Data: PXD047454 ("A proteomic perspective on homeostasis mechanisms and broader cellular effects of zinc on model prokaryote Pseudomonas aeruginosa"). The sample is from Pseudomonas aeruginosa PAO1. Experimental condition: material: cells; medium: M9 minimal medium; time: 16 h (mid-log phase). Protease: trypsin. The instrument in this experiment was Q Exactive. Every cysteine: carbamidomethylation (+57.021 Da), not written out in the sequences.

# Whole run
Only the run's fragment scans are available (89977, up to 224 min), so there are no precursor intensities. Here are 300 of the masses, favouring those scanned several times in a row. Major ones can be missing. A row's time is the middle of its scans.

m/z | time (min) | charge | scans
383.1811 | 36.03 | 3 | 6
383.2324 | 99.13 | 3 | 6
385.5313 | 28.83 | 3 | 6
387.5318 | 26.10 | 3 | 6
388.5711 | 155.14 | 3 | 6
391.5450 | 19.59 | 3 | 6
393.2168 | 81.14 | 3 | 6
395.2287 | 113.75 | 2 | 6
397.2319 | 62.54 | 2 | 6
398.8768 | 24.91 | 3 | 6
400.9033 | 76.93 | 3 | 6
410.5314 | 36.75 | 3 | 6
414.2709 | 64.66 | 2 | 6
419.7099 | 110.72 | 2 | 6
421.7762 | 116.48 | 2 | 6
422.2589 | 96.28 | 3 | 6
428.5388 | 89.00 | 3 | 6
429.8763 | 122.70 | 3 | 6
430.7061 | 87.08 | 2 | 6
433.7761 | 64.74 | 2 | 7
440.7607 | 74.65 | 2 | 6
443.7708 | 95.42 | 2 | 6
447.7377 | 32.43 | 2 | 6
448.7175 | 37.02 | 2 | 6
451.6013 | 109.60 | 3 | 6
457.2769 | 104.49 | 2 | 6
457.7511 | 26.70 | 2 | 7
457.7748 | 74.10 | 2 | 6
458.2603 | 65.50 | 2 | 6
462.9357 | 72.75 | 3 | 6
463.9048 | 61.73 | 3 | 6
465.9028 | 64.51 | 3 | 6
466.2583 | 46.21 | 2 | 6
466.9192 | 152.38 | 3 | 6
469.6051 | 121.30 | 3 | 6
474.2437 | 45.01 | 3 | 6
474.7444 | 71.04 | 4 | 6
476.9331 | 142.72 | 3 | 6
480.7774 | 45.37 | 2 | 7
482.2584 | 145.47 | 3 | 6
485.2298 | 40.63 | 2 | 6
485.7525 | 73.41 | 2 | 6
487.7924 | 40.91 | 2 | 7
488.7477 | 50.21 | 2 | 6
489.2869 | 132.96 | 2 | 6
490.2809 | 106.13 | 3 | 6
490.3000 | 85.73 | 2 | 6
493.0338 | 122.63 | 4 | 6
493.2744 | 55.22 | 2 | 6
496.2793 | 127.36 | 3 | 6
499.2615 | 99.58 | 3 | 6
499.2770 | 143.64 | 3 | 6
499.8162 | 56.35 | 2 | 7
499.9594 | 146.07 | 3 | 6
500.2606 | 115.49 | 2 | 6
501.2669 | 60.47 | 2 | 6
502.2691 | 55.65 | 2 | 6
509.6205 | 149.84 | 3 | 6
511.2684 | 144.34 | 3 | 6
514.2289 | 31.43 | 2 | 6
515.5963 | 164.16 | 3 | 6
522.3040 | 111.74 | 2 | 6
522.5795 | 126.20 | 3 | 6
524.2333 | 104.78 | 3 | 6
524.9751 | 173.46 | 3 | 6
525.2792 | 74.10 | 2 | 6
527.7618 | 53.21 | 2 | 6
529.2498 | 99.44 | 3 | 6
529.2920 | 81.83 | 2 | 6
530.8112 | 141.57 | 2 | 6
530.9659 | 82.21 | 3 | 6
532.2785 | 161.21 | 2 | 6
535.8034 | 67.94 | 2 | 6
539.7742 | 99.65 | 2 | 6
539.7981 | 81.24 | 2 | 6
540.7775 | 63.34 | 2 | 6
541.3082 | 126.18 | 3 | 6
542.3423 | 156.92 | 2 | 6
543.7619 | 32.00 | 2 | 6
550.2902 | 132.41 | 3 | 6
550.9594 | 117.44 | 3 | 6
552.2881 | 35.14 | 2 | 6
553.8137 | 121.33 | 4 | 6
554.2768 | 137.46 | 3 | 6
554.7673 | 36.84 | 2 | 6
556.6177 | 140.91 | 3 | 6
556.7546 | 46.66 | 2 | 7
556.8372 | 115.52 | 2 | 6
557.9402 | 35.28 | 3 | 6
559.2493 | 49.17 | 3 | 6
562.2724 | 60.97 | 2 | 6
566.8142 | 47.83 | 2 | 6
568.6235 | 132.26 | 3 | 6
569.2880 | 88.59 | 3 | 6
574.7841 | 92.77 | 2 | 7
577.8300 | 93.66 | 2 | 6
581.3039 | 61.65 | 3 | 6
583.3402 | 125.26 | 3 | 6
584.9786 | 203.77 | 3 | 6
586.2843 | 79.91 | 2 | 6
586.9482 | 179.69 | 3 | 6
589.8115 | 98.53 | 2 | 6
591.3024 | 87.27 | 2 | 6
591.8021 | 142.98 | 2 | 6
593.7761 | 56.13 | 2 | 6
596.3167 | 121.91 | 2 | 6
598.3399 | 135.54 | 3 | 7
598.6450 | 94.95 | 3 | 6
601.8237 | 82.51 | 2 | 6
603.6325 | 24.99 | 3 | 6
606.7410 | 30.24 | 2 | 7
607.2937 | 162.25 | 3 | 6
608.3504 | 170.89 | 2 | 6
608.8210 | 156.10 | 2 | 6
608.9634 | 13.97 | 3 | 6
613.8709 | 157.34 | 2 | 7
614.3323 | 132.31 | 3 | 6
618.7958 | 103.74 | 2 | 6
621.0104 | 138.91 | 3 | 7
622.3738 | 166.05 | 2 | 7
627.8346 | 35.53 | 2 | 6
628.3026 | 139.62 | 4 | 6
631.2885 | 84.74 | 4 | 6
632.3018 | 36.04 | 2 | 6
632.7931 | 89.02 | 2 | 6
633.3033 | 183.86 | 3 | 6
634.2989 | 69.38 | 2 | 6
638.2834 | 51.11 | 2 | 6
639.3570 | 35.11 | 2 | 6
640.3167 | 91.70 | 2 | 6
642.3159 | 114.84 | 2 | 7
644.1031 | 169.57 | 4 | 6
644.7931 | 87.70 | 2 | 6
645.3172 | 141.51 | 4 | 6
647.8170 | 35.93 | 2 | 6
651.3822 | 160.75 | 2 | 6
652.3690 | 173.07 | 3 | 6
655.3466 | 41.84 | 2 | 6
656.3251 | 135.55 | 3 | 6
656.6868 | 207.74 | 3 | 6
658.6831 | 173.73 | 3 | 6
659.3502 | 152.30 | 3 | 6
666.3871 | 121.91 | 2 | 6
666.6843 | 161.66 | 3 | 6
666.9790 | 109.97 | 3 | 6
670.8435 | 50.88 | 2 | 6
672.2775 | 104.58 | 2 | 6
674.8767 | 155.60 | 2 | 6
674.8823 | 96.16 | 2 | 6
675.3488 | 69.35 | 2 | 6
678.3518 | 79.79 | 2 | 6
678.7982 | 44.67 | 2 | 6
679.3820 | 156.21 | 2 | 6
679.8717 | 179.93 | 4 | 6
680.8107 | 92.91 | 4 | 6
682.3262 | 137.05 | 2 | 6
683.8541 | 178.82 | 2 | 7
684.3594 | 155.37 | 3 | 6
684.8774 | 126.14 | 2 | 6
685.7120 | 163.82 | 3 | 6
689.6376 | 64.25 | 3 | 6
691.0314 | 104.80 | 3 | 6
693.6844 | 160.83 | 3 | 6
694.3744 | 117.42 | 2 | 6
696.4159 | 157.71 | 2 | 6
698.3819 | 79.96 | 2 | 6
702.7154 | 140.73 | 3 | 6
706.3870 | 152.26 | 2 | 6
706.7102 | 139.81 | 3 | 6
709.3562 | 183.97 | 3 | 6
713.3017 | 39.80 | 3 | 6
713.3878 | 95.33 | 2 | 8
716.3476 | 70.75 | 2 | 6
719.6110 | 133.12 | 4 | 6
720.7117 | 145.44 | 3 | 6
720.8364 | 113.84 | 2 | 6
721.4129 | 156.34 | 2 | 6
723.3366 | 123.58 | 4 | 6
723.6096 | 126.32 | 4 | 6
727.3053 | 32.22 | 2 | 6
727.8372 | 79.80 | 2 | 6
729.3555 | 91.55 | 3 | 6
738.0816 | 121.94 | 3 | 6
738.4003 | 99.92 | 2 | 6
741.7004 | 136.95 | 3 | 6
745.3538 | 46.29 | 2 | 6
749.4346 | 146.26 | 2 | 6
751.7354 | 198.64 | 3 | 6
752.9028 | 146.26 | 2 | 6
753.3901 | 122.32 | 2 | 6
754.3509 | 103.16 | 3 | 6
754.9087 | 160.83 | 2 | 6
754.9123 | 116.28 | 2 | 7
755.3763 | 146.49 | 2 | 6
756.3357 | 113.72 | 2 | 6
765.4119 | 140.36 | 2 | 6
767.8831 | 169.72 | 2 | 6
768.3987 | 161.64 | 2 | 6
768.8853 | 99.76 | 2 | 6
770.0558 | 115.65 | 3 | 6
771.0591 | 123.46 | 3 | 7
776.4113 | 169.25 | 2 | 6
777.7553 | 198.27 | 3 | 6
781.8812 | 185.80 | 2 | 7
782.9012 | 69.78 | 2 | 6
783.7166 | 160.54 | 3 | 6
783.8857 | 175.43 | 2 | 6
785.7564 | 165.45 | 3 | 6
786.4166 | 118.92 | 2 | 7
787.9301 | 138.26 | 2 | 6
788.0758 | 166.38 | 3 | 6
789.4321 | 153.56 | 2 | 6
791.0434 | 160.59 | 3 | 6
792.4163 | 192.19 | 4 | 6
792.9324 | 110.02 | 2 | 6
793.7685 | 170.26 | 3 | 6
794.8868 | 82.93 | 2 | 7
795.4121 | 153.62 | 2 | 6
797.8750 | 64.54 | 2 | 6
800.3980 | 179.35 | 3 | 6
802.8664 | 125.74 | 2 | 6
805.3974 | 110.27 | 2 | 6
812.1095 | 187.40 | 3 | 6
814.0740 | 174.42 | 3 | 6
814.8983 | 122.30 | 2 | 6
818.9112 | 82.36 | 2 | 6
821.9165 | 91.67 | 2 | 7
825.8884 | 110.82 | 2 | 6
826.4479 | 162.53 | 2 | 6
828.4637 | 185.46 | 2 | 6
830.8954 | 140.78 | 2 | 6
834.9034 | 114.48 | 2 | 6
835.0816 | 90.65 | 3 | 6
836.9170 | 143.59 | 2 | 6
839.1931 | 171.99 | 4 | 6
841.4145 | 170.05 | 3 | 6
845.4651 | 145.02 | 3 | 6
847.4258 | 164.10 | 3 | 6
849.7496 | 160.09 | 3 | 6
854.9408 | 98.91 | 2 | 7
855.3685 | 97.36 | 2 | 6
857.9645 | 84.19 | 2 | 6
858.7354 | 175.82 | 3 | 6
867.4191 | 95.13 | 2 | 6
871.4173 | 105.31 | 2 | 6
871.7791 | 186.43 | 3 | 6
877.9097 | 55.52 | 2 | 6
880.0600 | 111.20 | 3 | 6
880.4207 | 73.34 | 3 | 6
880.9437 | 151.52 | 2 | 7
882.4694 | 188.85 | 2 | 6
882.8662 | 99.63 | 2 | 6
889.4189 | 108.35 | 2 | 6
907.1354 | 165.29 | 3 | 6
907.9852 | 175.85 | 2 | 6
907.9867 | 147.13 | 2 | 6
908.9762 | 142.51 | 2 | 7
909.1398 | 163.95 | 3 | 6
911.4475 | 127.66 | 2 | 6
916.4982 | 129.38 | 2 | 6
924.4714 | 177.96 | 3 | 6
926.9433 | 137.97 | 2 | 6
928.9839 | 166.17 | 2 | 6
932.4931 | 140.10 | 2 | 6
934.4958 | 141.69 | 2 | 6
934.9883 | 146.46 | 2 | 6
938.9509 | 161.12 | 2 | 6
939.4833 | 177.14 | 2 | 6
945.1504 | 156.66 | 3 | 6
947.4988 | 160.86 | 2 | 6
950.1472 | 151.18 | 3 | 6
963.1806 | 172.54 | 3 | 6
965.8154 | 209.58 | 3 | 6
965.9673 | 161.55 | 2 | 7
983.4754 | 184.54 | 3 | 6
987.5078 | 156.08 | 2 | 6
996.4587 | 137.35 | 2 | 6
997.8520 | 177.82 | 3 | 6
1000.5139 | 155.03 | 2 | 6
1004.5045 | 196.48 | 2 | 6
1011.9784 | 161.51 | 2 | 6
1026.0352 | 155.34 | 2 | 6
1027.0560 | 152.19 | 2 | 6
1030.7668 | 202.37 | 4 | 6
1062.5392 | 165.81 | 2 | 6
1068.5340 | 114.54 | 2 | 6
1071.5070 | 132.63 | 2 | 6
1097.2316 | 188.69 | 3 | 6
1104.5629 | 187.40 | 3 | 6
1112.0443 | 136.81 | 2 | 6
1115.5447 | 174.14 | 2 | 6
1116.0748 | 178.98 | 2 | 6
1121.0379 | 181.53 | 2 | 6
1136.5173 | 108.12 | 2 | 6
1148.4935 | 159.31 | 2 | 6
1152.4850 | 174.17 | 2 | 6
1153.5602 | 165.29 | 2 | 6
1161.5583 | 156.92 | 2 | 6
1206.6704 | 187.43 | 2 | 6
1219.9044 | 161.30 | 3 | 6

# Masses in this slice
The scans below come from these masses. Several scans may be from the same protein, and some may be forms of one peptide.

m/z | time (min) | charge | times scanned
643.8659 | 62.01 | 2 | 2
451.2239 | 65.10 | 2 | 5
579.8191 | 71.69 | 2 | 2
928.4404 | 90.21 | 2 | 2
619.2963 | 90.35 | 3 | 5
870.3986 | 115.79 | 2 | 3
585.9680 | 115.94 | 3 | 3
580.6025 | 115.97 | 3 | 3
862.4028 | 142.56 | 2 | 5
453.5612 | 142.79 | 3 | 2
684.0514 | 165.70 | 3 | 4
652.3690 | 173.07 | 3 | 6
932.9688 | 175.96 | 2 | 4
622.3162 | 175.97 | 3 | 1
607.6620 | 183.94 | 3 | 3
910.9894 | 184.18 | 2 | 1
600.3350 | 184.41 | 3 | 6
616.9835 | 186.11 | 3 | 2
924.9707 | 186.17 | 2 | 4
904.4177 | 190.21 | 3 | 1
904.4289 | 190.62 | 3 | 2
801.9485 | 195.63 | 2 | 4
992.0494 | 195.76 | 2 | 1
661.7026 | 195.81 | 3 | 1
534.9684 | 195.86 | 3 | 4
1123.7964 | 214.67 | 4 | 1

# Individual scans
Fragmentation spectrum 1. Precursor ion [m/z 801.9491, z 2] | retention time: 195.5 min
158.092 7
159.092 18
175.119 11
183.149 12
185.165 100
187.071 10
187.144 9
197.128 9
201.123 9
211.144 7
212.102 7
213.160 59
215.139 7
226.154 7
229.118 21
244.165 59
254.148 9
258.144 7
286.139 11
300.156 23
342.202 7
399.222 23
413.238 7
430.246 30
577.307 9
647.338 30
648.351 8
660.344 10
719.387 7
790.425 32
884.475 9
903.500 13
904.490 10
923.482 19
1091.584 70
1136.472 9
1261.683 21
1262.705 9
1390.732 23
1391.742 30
Peak identities:
244.165	y2+ +PK
430.246	y3+ +W
577.307	y4+ +F
648.351	y5+ +A
719.387	y6+ +A
790.425	y7+ +A
903.500	y8+ +L
1091.584	y10+ +ST
1261.683	y12+ +GI
1390.732	y13+ +E
213.160	b2+ +LV
342.202	b3+ +E
399.222	b4+ +G
226.154	y2-H2O+
185.165	a2+
187.071	internal-EG
187.144	internal-TL-CO
197.128	internal-TL-H2O
201.123	internal-IS
215.139	internal-TL
229.118	internal-VE
258.144	internal-GIS
286.139	internal-VEG
300.156	internal-EGI
159.092	W immonium
1391.742	y13+ M+1
Assignment: LVEGISTLAAAFWPK 99%

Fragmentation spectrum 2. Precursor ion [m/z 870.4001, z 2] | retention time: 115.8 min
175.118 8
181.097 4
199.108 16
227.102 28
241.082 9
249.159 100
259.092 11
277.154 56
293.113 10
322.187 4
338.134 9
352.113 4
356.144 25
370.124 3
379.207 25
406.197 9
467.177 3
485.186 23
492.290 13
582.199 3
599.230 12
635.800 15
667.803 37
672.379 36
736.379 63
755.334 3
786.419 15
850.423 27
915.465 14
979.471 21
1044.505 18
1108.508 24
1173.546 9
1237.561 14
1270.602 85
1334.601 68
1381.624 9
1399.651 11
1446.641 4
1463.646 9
Peak identities:
175.118	y1+ +R
322.187	y2+ +F
379.207	y3+ +G
492.290	y4+ +L
736.379	y6+ +PM(ox)
850.423	y7+ +N
979.471	y8+ +E
1108.508	y9+ +E
1237.561	y10+ +E
1334.601	y11+ +P
667.803	y11++
1463.646	y12+ +E
277.154	b2+ +LY
406.197	b3+ +E
672.379	y6-CH4SO+
786.419	y7-CH4SO+
915.465	y8-CH4SO+
1044.505	y9-CH4SO+
1173.546	y10-CH4SO+
1270.602	y11-CH4SO+
1399.651	y12-CH4SO+
249.159	a2+
199.108	internal-EP-CO
227.102	internal-EP
241.082	internal-EE-H2O
259.092	internal-EE
293.113	internal-YE
338.134	internal-EPE-H2O
356.144	internal-EPE
485.186	internal-EPEE
599.230	internal-PEEEN
Assignment: LYEPEEENPM(ox)LGFR 99%

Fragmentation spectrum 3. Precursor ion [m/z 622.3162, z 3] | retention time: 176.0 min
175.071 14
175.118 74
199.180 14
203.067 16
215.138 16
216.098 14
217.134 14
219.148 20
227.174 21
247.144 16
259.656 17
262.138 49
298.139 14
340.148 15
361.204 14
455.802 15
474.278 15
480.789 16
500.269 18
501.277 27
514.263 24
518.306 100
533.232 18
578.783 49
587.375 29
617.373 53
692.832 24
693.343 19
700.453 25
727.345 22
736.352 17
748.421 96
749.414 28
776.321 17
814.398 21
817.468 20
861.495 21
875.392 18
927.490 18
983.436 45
Peak identities:
175.118	y1+ +R
518.306	y4+ +PFV
259.656	y4++
617.373	y5+ +V
748.421	y6+ +M
861.495	y7+ +I
776.321	b7+
875.392	b8+ +V
501.277	y4-NH3+
216.098	a2+
215.138	internal-LT
219.148	internal-FV-CO
247.144	internal-FV
Assignment: NEM(ox)GLTNVEIMVPFVR 90%

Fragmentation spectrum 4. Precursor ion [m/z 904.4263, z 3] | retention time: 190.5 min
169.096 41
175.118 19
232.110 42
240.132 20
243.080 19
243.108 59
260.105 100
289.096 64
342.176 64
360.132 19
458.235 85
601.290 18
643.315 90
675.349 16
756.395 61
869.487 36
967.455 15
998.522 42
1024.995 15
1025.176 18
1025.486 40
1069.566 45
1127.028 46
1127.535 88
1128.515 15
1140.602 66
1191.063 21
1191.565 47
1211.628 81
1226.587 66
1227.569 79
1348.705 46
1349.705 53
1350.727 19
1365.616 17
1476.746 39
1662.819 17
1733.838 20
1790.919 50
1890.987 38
Peak identities:
175.118	y1+ +R
458.235	y4+ +PGE
643.315	y7+ +GGA
756.395	y8+ +L
869.487	y9+ +L
998.522	y10+ +E
1069.566	y11+ +A
1140.602	y12+ +A
1211.628	y13+ +A
1348.705	y14+ +H
1476.746	y15+ +Q
1662.819	y16+ +W
1733.838	y17+ +A
1024.995	y20++ +DEA
1127.028	y22++ +GF
1191.063	y24++ +GA
1226.587	y25++ +A
260.105	b2+ +VC
1127.535	b23++
232.110	a2+
169.096	internal-AP
289.096	internal-CAG
360.132	internal-CAGA
1191.565	y24++ M+1
1349.705	y14+ M+1
Assignment: VCAGAGFDEAAWQHAAAELLGGAPGER 99%

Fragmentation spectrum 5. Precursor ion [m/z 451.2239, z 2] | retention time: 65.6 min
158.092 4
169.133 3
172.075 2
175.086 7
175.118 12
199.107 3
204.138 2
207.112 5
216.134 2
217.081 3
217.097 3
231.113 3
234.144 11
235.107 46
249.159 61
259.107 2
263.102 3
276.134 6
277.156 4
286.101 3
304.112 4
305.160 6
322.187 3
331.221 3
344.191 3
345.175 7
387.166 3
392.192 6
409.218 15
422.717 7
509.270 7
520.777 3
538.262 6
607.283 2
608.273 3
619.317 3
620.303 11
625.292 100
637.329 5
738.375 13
Peak identities:
175.118	y1+ +R
322.187	y2+ +F
409.218	y3+ +S
538.262	y4+ +E
625.292	y5+ +S
738.375	y6+ +I
277.156	b2+ +YI
158.092	y1-NH3+
305.160	y2-NH3+
392.192	y3-NH3+
607.283	y5-H2O+
249.159	a2+
207.112	internal-SF-CO
217.081	internal-SE
217.097	internal-SF-H2O
235.107	internal-SF
286.101	internal-SES-H2O
304.112	internal-SES
Assignment: YISESFR 99%

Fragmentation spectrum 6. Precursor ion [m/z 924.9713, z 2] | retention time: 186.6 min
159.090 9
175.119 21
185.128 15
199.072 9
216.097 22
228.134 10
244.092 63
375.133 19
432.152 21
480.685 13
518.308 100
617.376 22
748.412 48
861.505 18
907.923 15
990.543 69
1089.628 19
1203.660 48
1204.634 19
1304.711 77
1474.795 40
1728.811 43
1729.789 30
Compared with scan 3, the neutral mass is about 16.00 Da lighter. The peaks in common include that scan's y1+, y4+, y5+, y6+ and y7+.
Peak identities:
175.119	y1+ +R
518.308	y4+ +PFV
617.376	y5+ +V
748.412	y6+ +M
861.505	y7+ +I
990.543	y8+ +E
1089.628	y9+ +V
1203.660	y10+ +N
1304.711	y11+ +T
1474.795	y13+ +GL
244.092	b2+ +NE
375.133	b3+ +M
432.152	b4+ +G
216.097	a2+
Assignment: NEMGLTNVEIMVPFVR 99%

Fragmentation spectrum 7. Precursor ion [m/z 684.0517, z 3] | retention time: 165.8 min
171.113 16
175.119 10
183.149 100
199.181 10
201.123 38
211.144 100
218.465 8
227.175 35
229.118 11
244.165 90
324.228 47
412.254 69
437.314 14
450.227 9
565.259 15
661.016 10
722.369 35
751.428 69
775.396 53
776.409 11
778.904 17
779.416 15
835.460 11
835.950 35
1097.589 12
Peak identities:
244.165	y2+ +PK
412.254	y4+ +PA
751.428	y7+ +PLE
722.369	y13++
778.904	y14++ +L
835.460	y15++ +L
171.113	b2+ +VA
324.228	internal-PLL
437.314	internal-PLLL
Assignment: VAPLLLFAECGKPLEPAPK 90%

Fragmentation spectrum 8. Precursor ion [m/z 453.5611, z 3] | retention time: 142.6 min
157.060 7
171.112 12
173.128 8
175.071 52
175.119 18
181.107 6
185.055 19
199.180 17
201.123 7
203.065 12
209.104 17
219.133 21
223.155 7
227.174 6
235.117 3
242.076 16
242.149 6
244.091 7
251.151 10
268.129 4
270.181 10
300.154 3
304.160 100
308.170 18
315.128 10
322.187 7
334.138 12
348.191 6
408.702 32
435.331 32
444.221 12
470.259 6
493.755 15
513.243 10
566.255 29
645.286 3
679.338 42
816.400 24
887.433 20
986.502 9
Peak identities:
175.119	y1+ +R
304.160	y2+ +E
566.255	y4+ +FD
679.338	y5+ +L
816.400	y6+ +H
408.702	y6++
887.433	y7+ +A
444.221	y7++
986.502	y8+ +V
493.755	y8++
203.065	b2+ +DS
185.055	b2-H2O+
242.076	b3-H2O+
175.071	a2+
171.112	internal-GI
181.107	internal-AH-CO
209.104	internal-AH
223.155	internal-HL-CO
251.151	internal-HL
270.181	internal-GIV
308.170	internal-VAH
322.187	internal-AHL
513.243	internal-HLFD
Assignment: DSGIVAHLFDER 99%

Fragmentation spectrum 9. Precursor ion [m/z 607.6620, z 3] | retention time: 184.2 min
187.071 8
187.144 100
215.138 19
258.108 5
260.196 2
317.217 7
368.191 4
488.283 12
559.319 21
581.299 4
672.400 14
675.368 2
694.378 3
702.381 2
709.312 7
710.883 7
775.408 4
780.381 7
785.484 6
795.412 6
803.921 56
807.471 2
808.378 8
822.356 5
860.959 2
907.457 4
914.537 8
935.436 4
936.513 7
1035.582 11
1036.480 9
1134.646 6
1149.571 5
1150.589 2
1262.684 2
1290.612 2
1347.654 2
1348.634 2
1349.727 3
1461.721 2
Peak identities:
260.196	y2+ +LK
317.217	y3+ +G
488.283	y5+ +GN
559.319	y6+ +A
672.400	y7+ +L
785.484	y8+ +L
936.513	y9+ +E(na)
1035.582	y10+ +V
1134.646	y11+ +V
1349.727	y13+ +SQ
675.368	y13++
710.883	y14++ +A
775.408	y15++ +E
803.921	y16++ +G
215.138	b2+ +TL
1036.480	b10+
1149.571	b11+ +L
702.381	y14-NH3++
795.412	y16-NH3++
187.144	a2+
187.071	internal-GE
258.108	internal-GEA
Assignment: TLGEASQVVELLAGNGLK and a sodium ion in place of a proton (+21.982 Da), position not fixed by the fragments 90%

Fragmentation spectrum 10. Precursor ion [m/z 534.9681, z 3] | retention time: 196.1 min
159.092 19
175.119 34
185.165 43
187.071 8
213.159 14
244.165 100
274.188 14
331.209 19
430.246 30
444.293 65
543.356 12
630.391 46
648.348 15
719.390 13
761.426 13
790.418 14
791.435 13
The same neutral mass as scan 1, in a different charge state. Shared peaks include that scan's b2+, y2+, y3+, y5+, y6+ and y7+.
Peak identities:
244.165	y2+ +PK
430.246	y3+ +W
648.348	y5+ +AF
719.390	y6+ +A
790.418	y7+ +A
213.159	b2+ +LV
185.165	a2+
187.071	internal-EG
159.092	W immonium
Assignment: LVEGISTLAAAFWPK 90%
Likely also present: QSYLDYAMSVIVGR (3+, m/z 534.60): y1+ 175.119, y3+ 331.209, y4+ 444.293, y5+ 543.356, y6+ 630.391

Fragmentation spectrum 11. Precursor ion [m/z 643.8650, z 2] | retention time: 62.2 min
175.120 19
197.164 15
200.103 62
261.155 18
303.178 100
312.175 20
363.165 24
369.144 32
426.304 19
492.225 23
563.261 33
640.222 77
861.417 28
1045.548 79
Peak identities:
261.155	y2+ +NK
492.225	y4+ +AC
563.261	y5+ +A
861.417	y8+ +NAI
1045.548	y10+ +LA
426.304	b4+
Assignment: KLLANAIAACNK 90%

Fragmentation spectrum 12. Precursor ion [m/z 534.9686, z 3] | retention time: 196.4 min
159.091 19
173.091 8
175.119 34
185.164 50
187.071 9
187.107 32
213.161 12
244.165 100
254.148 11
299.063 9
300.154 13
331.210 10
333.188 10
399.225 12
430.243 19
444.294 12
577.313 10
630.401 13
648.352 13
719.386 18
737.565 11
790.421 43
Same neutral mass as scan 1, at another charge. The peaks in common include that scan's b2+, b4+, y2+, y3+, y4+, y5+, y6+ and y7+.
Peak identities:
244.165	y2+ +PK
430.243	y3+ +W
577.313	y4+ +F
648.352	y5+ +A
719.386	y6+ +A
790.421	y7+ +A
213.161	b2+ +LV
399.225	b4+ +EG
185.164	a2+
187.071	internal-EG
300.154	internal-EGI
159.091	W immonium
Assignment: LVEGISTLAAAFWPK 99%

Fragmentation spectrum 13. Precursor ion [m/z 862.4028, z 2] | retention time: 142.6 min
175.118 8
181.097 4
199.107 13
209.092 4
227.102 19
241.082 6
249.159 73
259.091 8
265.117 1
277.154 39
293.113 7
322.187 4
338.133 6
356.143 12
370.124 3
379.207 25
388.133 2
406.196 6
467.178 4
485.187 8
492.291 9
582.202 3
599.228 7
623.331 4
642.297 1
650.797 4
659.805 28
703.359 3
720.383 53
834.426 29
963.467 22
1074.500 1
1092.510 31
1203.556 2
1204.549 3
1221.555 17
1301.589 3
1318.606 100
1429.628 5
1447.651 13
Relative to scan 2, the neutral mass is about 15.99 Da lighter. Shared peaks include that scan's b2+, b3+, y1+, y2+, y3+ and y4+. Moved by the same mass: scan 2's y6+ to 720.383, y7+ to 834.426, y8+ to 963.467, y9+ to 1092.510, y10+ to 1221.555.
Peak identities:
175.118	y1+ +R
322.187	y2+ +F
379.207	y3+ +G
492.291	y4+ +L
623.331	y5+ +M
720.383	y6+ +P
834.426	y7+ +N
963.467	y8+ +E
1092.510	y9+ +E
1221.555	y10+ +E
1318.606	y11+ +P
659.805	y11++
1447.651	y12+ +E
277.154	b2+ +LY
406.196	b3+ +E
703.359	y6-NH3+
1074.500	y9-H2O+
1301.589	y11-NH3+
650.797	y11-H2O++
1429.628	y12-H2O+
249.159	a2+
199.107	internal-EP-CO
209.092	internal-EP-H2O
227.102	internal-EP
241.082	internal-EE-H2O
259.091	internal-EE
265.117	internal-YE-CO
293.113	internal-YE
338.133	internal-EPE-H2O
356.143	internal-EPE
370.124	internal-EEE-H2O
388.133	internal-EEE
485.187	internal-EPEE
599.228	internal-PEEEN
Assignment: LYEPEEENPMLGFR 99%

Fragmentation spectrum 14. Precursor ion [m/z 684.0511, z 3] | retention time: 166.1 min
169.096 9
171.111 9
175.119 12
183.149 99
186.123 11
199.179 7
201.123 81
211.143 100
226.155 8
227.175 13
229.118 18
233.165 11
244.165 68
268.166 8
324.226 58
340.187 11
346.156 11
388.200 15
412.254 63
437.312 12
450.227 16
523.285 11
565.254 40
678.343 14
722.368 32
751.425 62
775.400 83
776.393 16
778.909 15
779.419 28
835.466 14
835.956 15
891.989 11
Same precursor as scan 7 and at about the same time. Recurring here: scan 7's b2+, y2+, y4+, y7+, y13++ and y14++.
Peak identities:
244.165	y2+ +PK
412.254	y4+ +PA
751.425	y7+ +PLE
722.368	y13++
778.909	y14++ +L
891.989	y16++ +LL
171.111	b2+ +VA
268.166	b3+ +P
226.155	y2-H2O+
523.285	y5-H2O+
324.226	internal-PLL
340.187	internal-PLE
346.156	internal-CGK
437.312	internal-PLLL
Assignment: VAPLLLFAECGKPLEPAPK 90%

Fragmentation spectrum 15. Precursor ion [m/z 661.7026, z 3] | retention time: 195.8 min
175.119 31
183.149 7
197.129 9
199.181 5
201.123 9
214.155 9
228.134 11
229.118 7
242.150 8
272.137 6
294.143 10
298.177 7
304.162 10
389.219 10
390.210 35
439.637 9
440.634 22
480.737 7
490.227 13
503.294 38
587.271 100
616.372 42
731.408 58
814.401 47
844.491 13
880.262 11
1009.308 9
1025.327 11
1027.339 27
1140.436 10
Peak identities:
175.119	y1+ +R
304.162	y2+ +E
490.227	y4+ +GE
294.143	y5++ +P
814.401	y7+ +NL
242.150	b2+ +QL
389.219	b3+ +F
214.155	a2+
201.123	internal-LS
228.134	internal-LN
298.177	internal-PLS
Assignment: QLFPLSSIGLLNLPGEER 90%

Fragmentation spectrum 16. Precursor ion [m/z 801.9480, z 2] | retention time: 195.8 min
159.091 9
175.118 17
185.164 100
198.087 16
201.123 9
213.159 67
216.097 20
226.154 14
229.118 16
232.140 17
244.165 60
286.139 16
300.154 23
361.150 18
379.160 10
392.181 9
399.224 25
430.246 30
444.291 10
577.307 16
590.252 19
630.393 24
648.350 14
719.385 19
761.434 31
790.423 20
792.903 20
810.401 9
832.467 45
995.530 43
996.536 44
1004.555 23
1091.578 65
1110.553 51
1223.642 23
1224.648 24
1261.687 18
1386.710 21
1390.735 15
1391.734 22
Same neutral mass as scan 10, at another charge and at about the same time. Recurring here: that scan's b2+, y2+, y3+, y5+, y6+ and y7+.
Peak identities:
244.165	y2+ +PK
430.246	y3+ +W
577.307	y4+ +F
648.350	y5+ +A
719.385	y6+ +A
790.423	y7+ +A
1004.555	y9+ +TL
1091.578	y10+ +S
1261.687	y12+ +GI
1390.735	y13+ +E
213.159	b2+ +LV
399.224	b4+ +EG
226.154	y2-H2O+
185.164	a2+
201.123	internal-IS
229.118	internal-VE
286.139	internal-VEG
300.154	internal-EGI
159.091	W immonium
1391.734	y13+ M+1
Assignment: LVEGISTLAAAFWPK 99%
Likely also present: QSYLDYAMSVIVGR (2+, m/z 801.40): y1+ 175.118, b2+ 216.097, y2+ 232.140, b3+ 379.160, y4+ 444.291, y6+ 630.393, y7+ 761.434, y8+ 832.467, y9+ 995.530, y10+ 1110.553, y11+ 1223.642, y12+ 1386.710

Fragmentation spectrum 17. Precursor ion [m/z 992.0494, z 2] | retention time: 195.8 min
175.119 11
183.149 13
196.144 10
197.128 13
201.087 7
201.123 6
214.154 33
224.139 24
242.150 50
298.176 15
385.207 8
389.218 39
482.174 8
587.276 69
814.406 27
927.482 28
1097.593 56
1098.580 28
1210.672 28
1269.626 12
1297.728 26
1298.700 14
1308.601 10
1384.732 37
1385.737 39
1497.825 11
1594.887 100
Same neutral mass as scan 15, in a different charge state and at about the same time. Shared peaks include that scan's b2+, b3+, y1+ and y7+.
Peak identities:
175.119	y1+ +R
587.276	y5+
814.406	y7+ +NL
927.482	y8+ +L
1097.593	y10+ +GL
1210.672	y11+ +I
1297.728	y12+ +S
1384.732	y13+ +S
1497.825	y14+ +L
1594.887	y15+ +P
242.150	b2+ +QL
389.218	b3+ +F
224.139	b2-H2O+
214.154	a2+
201.123	internal-LS
298.176	internal-PLS
385.207	internal-PLSS
1385.737	y13+ M+1
Assignment: QLFPLSSIGLLNLPGEER 99%

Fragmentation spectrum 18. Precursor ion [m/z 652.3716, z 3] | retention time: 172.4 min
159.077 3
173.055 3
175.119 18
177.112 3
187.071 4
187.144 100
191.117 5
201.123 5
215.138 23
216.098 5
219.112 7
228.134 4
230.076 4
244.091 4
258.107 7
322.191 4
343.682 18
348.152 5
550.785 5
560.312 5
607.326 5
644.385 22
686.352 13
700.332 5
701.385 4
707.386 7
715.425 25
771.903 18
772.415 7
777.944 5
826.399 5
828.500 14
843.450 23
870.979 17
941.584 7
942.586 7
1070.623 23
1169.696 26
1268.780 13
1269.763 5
Relative to scan 9, this peptide measures about 134.13 Da heavier. The peaks in common include that scan's b2+. Moved by the same mass, divided by the ion's charge: that scan's y9+ to 1070.623 (y10+ here), y10+ to 1169.696 (y11+ here), y11+ to 1268.780 (y12+ here), y14++ to 777.944 (y15++ here), y16++ to 870.979 (y17++ here).
Peak identities:
175.119	y1+ +R
644.385	y6+
715.425	y7+ +A
828.500	y8+ +L
941.584	y9+ +L
1070.623	y10+ +E
1169.696	y11+ +V
1268.780	y12+ +V
777.944	y15++ +ASQ
870.979	y17++ +GE
215.138	b2+ +TL
187.144	a2+
159.077	internal-AS
187.071	internal-GE
216.098	internal-SQ
228.134	internal-QV
258.107	internal-GEA
942.586	y9+ M+1
Assignment: TLGEASQVVELLAGNGLKR 99%

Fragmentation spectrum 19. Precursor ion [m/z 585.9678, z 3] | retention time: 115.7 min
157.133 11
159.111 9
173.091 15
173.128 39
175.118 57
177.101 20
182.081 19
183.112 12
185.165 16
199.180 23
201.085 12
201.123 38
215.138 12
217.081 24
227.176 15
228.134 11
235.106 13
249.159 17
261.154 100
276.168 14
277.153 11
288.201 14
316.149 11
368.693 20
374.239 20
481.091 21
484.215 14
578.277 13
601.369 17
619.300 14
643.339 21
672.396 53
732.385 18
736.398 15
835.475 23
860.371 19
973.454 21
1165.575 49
Peak identities:
261.154	y3+ +GGK
374.239	y4+ +I
601.369	y6+ +NL
672.396	y7+ +A
835.475	y8+ +Y
1165.575	y11+ +SNE
201.123	b2+ +LS
316.149	b3+ +D
578.277	b10++
183.112	b2-H2O+
173.128	a2+
199.180	internal-LI-CO
227.176	internal-LI
228.134	internal-NL
235.106	internal-YA
276.168	internal-FK
Assignment: LSDFKSNEYANLIGGK 99%

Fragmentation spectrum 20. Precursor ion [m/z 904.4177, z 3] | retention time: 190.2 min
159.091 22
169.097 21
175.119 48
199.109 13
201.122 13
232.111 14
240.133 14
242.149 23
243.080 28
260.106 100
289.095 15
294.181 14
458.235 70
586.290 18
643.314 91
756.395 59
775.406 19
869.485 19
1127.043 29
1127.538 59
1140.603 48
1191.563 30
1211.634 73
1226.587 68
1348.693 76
The same precursor as scan 4 and at about the same time. Recurring here: that scan's y7+, y8+, y9+, y12+, y13+, y14+, y22++ and y25++.
Peak identities:
175.119	y1+ +R
458.235	y4+ +PGE
586.290	y6+ +GA
643.314	y7+ +G
756.395	y8+ +L
869.485	y9+ +L
1140.603	y12+ +AAE
1211.634	y13+ +A
1348.693	y14+ +H
1127.043	y22++
1226.587	y25++ +AGA
260.106	b2+ +VC
1127.538	b23++
232.111	a2+
169.097	internal-AP
289.095	internal-CAG
159.091	W immonium
Assignment: VCAGAGFDEAAWQHAAAELLGGAPGER 90%

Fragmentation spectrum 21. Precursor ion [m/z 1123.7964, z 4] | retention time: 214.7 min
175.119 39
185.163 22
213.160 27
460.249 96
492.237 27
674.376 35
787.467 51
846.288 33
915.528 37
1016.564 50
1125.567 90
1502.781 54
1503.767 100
Peak identities:
175.119	y1+ +R
460.249	y4+ +GLD
674.376	y6+ +TL
787.467	y7+ +L
915.528	y8+ +Q
1016.564	y9+ +T
1502.781	y14+
213.160	b2+ +VI
185.163	a2+
Assignment: VIMMCELPSNALLADEFLEFFDGFSIGSNDLTQLTLGLDR 60%

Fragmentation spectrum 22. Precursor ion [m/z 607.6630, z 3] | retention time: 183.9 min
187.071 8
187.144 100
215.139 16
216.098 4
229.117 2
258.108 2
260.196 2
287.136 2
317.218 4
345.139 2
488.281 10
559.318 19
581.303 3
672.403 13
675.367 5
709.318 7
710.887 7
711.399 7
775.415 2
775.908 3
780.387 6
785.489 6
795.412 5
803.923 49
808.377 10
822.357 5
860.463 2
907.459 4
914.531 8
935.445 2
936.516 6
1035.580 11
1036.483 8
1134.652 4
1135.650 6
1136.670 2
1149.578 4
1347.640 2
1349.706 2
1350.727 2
The same precursor as scan 9 and at about the same time. The peaks in common include scan 9's y8+, y9+, y10+, y11+, y13++, y14++, y15++ and y16++.
Peak identities:
260.196	y2+ +LK
317.218	y3+ +G
488.281	y5+ +GN
559.318	y6+ +A
672.403	y7+ +L
785.489	y8+ +L
936.516	y9+ +E(na)
1035.580	y10+ +V
1134.652	y11+ +V
675.367	y13++ +SQ
710.887	y14++ +A
775.415	y15++ +E
803.923	y16++ +G
860.463	y17++ +L
215.139	b2+ +TL
1036.483	b10+
1149.578	b11+ +L
795.412	y16-NH3++
187.144	a2+
187.071	internal-GE
216.098	internal-SQ
258.108	internal-GEA
287.136	internal-ASQ
345.139	internal-GEAS
Assignment: TLGEASQVVELLAGNGLK + a sodium ion in place of a proton (+21.982 Da) (site open) 90%

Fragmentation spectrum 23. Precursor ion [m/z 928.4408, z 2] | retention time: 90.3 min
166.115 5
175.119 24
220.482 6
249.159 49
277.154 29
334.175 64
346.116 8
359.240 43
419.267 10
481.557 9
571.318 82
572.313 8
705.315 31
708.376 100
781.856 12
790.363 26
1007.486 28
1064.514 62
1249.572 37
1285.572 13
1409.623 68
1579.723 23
Peak identities:
175.119	y1+ +R
359.240	y3+ +LA
571.318	y5+ +PD
708.376	y6+ +H
1007.486	y9+ +PSD
1064.514	y10+ +G
1409.623	y13+ +CGQ
705.315	y13++
1579.723	y15+ +GI
790.363	y15++
277.154	b2+ +YI
334.175	b3+ +G
1285.572	b12+
781.856	y15-NH3++
249.159	a2+
346.116	internal-CGQ
Assignment: YIGICGQGPSDHPDLAR 99%

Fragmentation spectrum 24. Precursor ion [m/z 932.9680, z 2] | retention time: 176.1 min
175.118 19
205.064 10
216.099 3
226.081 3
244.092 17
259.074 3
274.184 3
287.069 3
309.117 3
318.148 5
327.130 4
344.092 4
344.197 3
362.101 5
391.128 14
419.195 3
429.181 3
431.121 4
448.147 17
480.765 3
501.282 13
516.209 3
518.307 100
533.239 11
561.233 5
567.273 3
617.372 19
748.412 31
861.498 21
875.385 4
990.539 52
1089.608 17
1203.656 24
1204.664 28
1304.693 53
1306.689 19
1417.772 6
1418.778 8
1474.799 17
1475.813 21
The same neutral mass as scan 3, at another charge and at about the same time. The peaks in common include that scan's b8+, y1+, y4+, y5+, y6+ and y7+.
Peak identities:
175.118	y1+ +R
274.184	y2+ +V
518.307	y4+ +PF
617.372	y5+ +V
748.412	y6+ +M
861.498	y7+ +I
990.539	y8+ +E
1089.608	y9+ +V
1203.656	y10+ +N
1304.693	y11+ +T
1417.772	y12+ +L
1474.799	y13+ +G
244.092	b2+ +NE
391.128	b3+ +M(ox)
448.147	b4+ +G
561.233	b5+ +L
875.385	b8+ +TNV
501.282	y4-NH3+
226.081	b2-H2O+
327.130	b3-CH4SO+
431.121	b4-NH3+
216.099	a2+
533.239	a5+
205.064	internal-M(ox)G
318.148	internal-M(ox)GL
344.197	internal-IMV
419.195	internal-M(ox)GLT
1204.664	y10+ M+1
1418.778	y12+ M+1
1475.813	y13+ M+1
Assignment: NEM(ox)GLTNVEIMVPFVR 99%

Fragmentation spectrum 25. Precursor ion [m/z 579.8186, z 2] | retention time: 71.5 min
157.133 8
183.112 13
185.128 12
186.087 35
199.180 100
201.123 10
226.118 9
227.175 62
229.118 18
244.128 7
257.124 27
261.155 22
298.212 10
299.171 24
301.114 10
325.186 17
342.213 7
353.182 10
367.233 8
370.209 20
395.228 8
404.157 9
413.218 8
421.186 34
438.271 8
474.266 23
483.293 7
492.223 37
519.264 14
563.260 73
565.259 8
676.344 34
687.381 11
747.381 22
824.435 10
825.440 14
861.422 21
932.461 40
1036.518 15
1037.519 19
Compared with scan 11, this peptide measures about 128.09 Da lighter. Recurring here: that scan's y2+, y4+, y5+ and y8+. Shifted by that mass: scan 11's b4+ to 298.212 (b3+ here).
Peak identities:
261.155	y2+ +NK
421.186	y3+ +C
492.223	y4+ +A
563.260	y5+ +A
676.344	y6+ +I
747.381	y7+ +A
861.422	y8+ +N
932.461	y9+ +A
227.175	b2+ +LL
298.212	b3+ +A
483.293	b5+ +NA
244.128	y2-NH3+
404.157	y3-NH3+
395.228	b4-NH3+
199.180	a2+
157.133	internal-LA-CO
185.128	internal-LA
186.087	internal-AN
257.124	internal-ANA
299.171	internal-LAN
370.209	internal-LANA
Assignment: LLANAIAACNK 99%
Likely also present: IDANIATPDHNVPTTR (3+, m/z 578.96): b2+ 229.118, y4+ 474.266, y6+ 687.381, y7+ 824.435, y9+ 1036.518

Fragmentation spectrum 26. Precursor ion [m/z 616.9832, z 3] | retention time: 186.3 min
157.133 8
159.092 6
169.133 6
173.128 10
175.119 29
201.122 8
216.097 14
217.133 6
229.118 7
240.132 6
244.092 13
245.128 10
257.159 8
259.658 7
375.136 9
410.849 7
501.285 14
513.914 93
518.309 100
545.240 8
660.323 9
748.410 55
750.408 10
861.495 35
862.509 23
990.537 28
The same neutral mass as scan 6, in a different charge state and at about the same time. Recurring here: that scan's b2+, b3+, y1+, y4+, y6+, y7+ and y8+.
Peak identities:
175.119	y1+ +R
518.309	y4+ +PFV
259.658	y4++
748.410	y6+ +MV
861.495	y7+ +I
990.537	y8+ +E
244.092	b2+ +NE
375.136	b3+ +M
545.240	b5+ +GL
257.159	y2-NH3+
501.285	y4-NH3+
216.097	a2+
201.122	internal-VE-CO
217.133	internal-PF-CO
229.118	internal-VE
245.128	internal-PF
Assignment: NEMGLTNVEIMVPFVR 99%

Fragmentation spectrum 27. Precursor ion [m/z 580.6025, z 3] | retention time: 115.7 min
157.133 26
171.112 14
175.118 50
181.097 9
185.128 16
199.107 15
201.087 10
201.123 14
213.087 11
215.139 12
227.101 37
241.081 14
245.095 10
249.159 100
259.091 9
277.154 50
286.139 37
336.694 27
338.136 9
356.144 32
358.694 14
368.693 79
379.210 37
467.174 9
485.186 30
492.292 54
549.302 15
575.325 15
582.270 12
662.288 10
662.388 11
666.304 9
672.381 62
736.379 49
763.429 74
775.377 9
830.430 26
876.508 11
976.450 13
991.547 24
Same neutral mass as scan 2, in a different charge state and at about the same time. Shared peaks include scan 2's b2+, y1+, y3+, y4+ and y6+.
Peak identities:
175.118	y1+ +R
379.210	y3+ +GF
492.292	y4+ +L
736.379	y6+ +PM(ox)
368.693	y6++
277.154	b2+ +LY
575.325	y5-CH4SO+
672.381	y6-CH4SO+
336.694	y6-CH4SO++
249.159	a2+
338.136	internal-EPE-H2O
356.144	internal-EPE
485.186	internal-EPEE
Assignment: LYEPEEENPM(ox)LGFR 90%

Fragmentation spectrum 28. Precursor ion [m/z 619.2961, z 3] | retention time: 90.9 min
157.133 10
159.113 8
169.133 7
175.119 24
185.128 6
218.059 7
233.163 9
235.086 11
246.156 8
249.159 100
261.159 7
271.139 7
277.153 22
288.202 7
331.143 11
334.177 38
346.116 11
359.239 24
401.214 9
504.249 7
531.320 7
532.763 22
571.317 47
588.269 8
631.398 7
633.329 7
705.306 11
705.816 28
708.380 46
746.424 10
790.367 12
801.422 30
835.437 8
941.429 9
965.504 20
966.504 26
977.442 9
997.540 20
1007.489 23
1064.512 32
Same neutral mass as scan 23, in a different charge state. Recurring here: scan 23's y1+, y3+, y5+, y6+, y9+, y10+, y13++ and y15++.
Peak identities:
175.119	y1+ +R
246.156	y2+ +A
359.239	y3+ +L
571.317	y5+ +PD
708.380	y6+ +H
1007.489	y9+ +PSD
504.249	y9++
1064.512	y10+ +G
532.763	y10++
705.306	y13++ +CGQ
790.367	y15++ +GI
277.153	b2+ +YI
334.177	b3+ +G
588.269	y11-NH3++
249.159	a2+
157.133	internal-LA-CO
185.128	internal-LA
218.059	internal-CG
331.143	internal-GIC
346.116	internal-CGQ
Assignment: YIGICGQGPSDHPDLAR 99%

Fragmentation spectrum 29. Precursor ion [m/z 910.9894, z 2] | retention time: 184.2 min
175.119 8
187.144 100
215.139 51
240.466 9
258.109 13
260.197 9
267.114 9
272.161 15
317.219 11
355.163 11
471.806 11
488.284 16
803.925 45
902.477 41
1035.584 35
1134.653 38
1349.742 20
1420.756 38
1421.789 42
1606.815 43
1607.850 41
Same neutral mass as scan 9, at another charge and at about the same time. Shared peaks include scan 9's b2+, y2+, y3+, y5+, y10+, y11+, y13+ and y16++.
Peak identities:
260.197	y2+ +LK
317.219	y3+ +G
488.284	y5+ +GN
1035.584	y10+
1134.653	y11+ +V
1349.742	y13+ +SQ
803.925	y16++ +GEA
215.139	b2+ +TL
272.161	b3+ +G
187.144	a2+
902.477	p-NH3++
258.109	internal-GEA
Assignment: TLGEASQVVELLAGNGLK + a sodium ion in place of a proton (+21.982 Da) (site open) 90%

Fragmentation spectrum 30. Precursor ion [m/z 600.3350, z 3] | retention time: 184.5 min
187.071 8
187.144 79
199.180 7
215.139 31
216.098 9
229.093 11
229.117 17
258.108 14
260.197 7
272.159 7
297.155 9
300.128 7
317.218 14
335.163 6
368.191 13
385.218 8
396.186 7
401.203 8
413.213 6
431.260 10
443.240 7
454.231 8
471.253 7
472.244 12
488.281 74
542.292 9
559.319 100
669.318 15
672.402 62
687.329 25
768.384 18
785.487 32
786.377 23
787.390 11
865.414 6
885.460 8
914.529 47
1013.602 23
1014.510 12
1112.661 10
Against scan 9, this peptide measures about 21.98 Da lighter. Shared peaks include that scan's b2+, y2+, y3+, y5+, y6+, y7+ and y8+. Moved by the same mass: that scan's b10+ to 1014.510, y9+ to 914.529, y10+ to 1013.602, y11+ to 1112.661.
Peak identities:
260.197	y2+ +LK
317.218	y3+ +G
431.260	y4+ +N
488.281	y5+ +G
559.319	y6+ +A
672.402	y7+ +L
785.487	y8+ +L
914.529	y9+ +E
1013.602	y10+ +V
1112.661	y11+ +V
215.139	b2+ +TL
272.159	b3+ +G
401.203	b4+ +E
472.244	b5+ +A
687.329	b7+ +SQ
885.460	b9+ +VV
1014.510	b10+ +E
471.253	y5-NH3+
542.292	y6-NH3+
454.231	b5-H2O+
669.318	b7-H2O+
768.384	b8-H2O+
187.144	a2+
187.071	internal-GE
216.098	internal-SQ
229.093	internal-GNG
229.117	internal-VE
258.108	internal-GEA
300.128	internal-AGNG
Assignment: TLGEASQVVELLAGNGLK 99%

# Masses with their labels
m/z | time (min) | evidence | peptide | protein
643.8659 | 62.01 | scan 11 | KLLANAIAACNK | ppsA
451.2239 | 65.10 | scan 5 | YISESFR | ppsA
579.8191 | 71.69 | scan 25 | LLANAIAACNK | ppsA
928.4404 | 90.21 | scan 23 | YIGICGQGPSDHPDLAR | ppsA
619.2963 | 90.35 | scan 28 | YIGICGQGPSDHPDLAR | ppsA
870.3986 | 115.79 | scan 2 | LYEPEEENPM(ox)LGFR | ppsA
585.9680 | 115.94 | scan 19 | LSDFKSNEYANLIGGK | ppsA
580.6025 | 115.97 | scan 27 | LYEPEEENPM(ox)LGFR | ppsA
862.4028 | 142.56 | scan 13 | LYEPEEENPMLGFR | ppsA
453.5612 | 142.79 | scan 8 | DSGIVAHLFDER | ppsA
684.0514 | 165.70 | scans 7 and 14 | VAPLLLFAECGKPLEPAPK | PA5225
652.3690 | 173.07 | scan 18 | TLGEASQVVELLAGNGLKR | ppsA
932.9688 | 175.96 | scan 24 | NEM(ox)GLTNVEIMVPFVR | ppsA
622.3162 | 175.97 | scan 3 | NEM(ox)GLTNVEIMVPFVR | ppsA
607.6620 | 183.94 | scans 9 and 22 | TLGEASQVVELLAGNGLK, carrying a sodium ion in place of a proton (+21.982 Da) at an undetermined site | ppsA
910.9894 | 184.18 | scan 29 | TLGEASQVVELLAGNGLK with a sodium ion in place of a proton (+21.982 Da); the site is not settled | ppsA
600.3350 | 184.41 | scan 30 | TLGEASQVVELLAGNGLK | ppsA
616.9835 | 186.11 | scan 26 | NEMGLTNVEIMVPFVR | ppsA
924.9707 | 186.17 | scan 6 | NEMGLTNVEIMVPFVR | ppsA
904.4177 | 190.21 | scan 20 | VCAGAGFDEAAWQHAAAELLGGAPGER | PA5225
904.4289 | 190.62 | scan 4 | VCAGAGFDEAAWQHAAAELLGGAPGER | PA5225
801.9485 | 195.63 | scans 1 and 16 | LVEGISTLAAAFWPK | ppsA
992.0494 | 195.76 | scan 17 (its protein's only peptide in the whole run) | QLFPLSSIGLLNLPGEER | DUF2170 family protein (Q9HXR0) (rests on one peptide)
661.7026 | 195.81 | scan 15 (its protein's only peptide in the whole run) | QLFPLSSIGLLNLPGEER | DUF2170 family protein (Q9HXR0) (rests on one peptide)
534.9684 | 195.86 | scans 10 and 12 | LVEGISTLAAAFWPK | ppsA
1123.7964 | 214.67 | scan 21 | VIMMCELPSNALLADEFLEFFDGFSIGSNDLTQLTLGLDR (uncertain) | ppsA, if the peptide is right

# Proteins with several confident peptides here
- Scans 1, 2, 3, 5, 6, 8, 9, 10, 11, 12, 13, 16, 18, 19, 22, 23, 24, 25, 26, 27, 28, 29 and 30: 11 peptides of Phosphoenolpyruvate synthase (ppsA, Q02KR1). These scans cover residues 556-570, 576-605, 610-616, 631-665, 712-723, 729-740 and 744-760 of its 791 residues. Scan 21 may belong here too.
- Scans 4, 7, 14 and 20: 2 peptides of UPF0149 protein PA5225 (PA5225, Q9HTW5). These scans cover residues 35-61 and 162-180 of its 184 residues.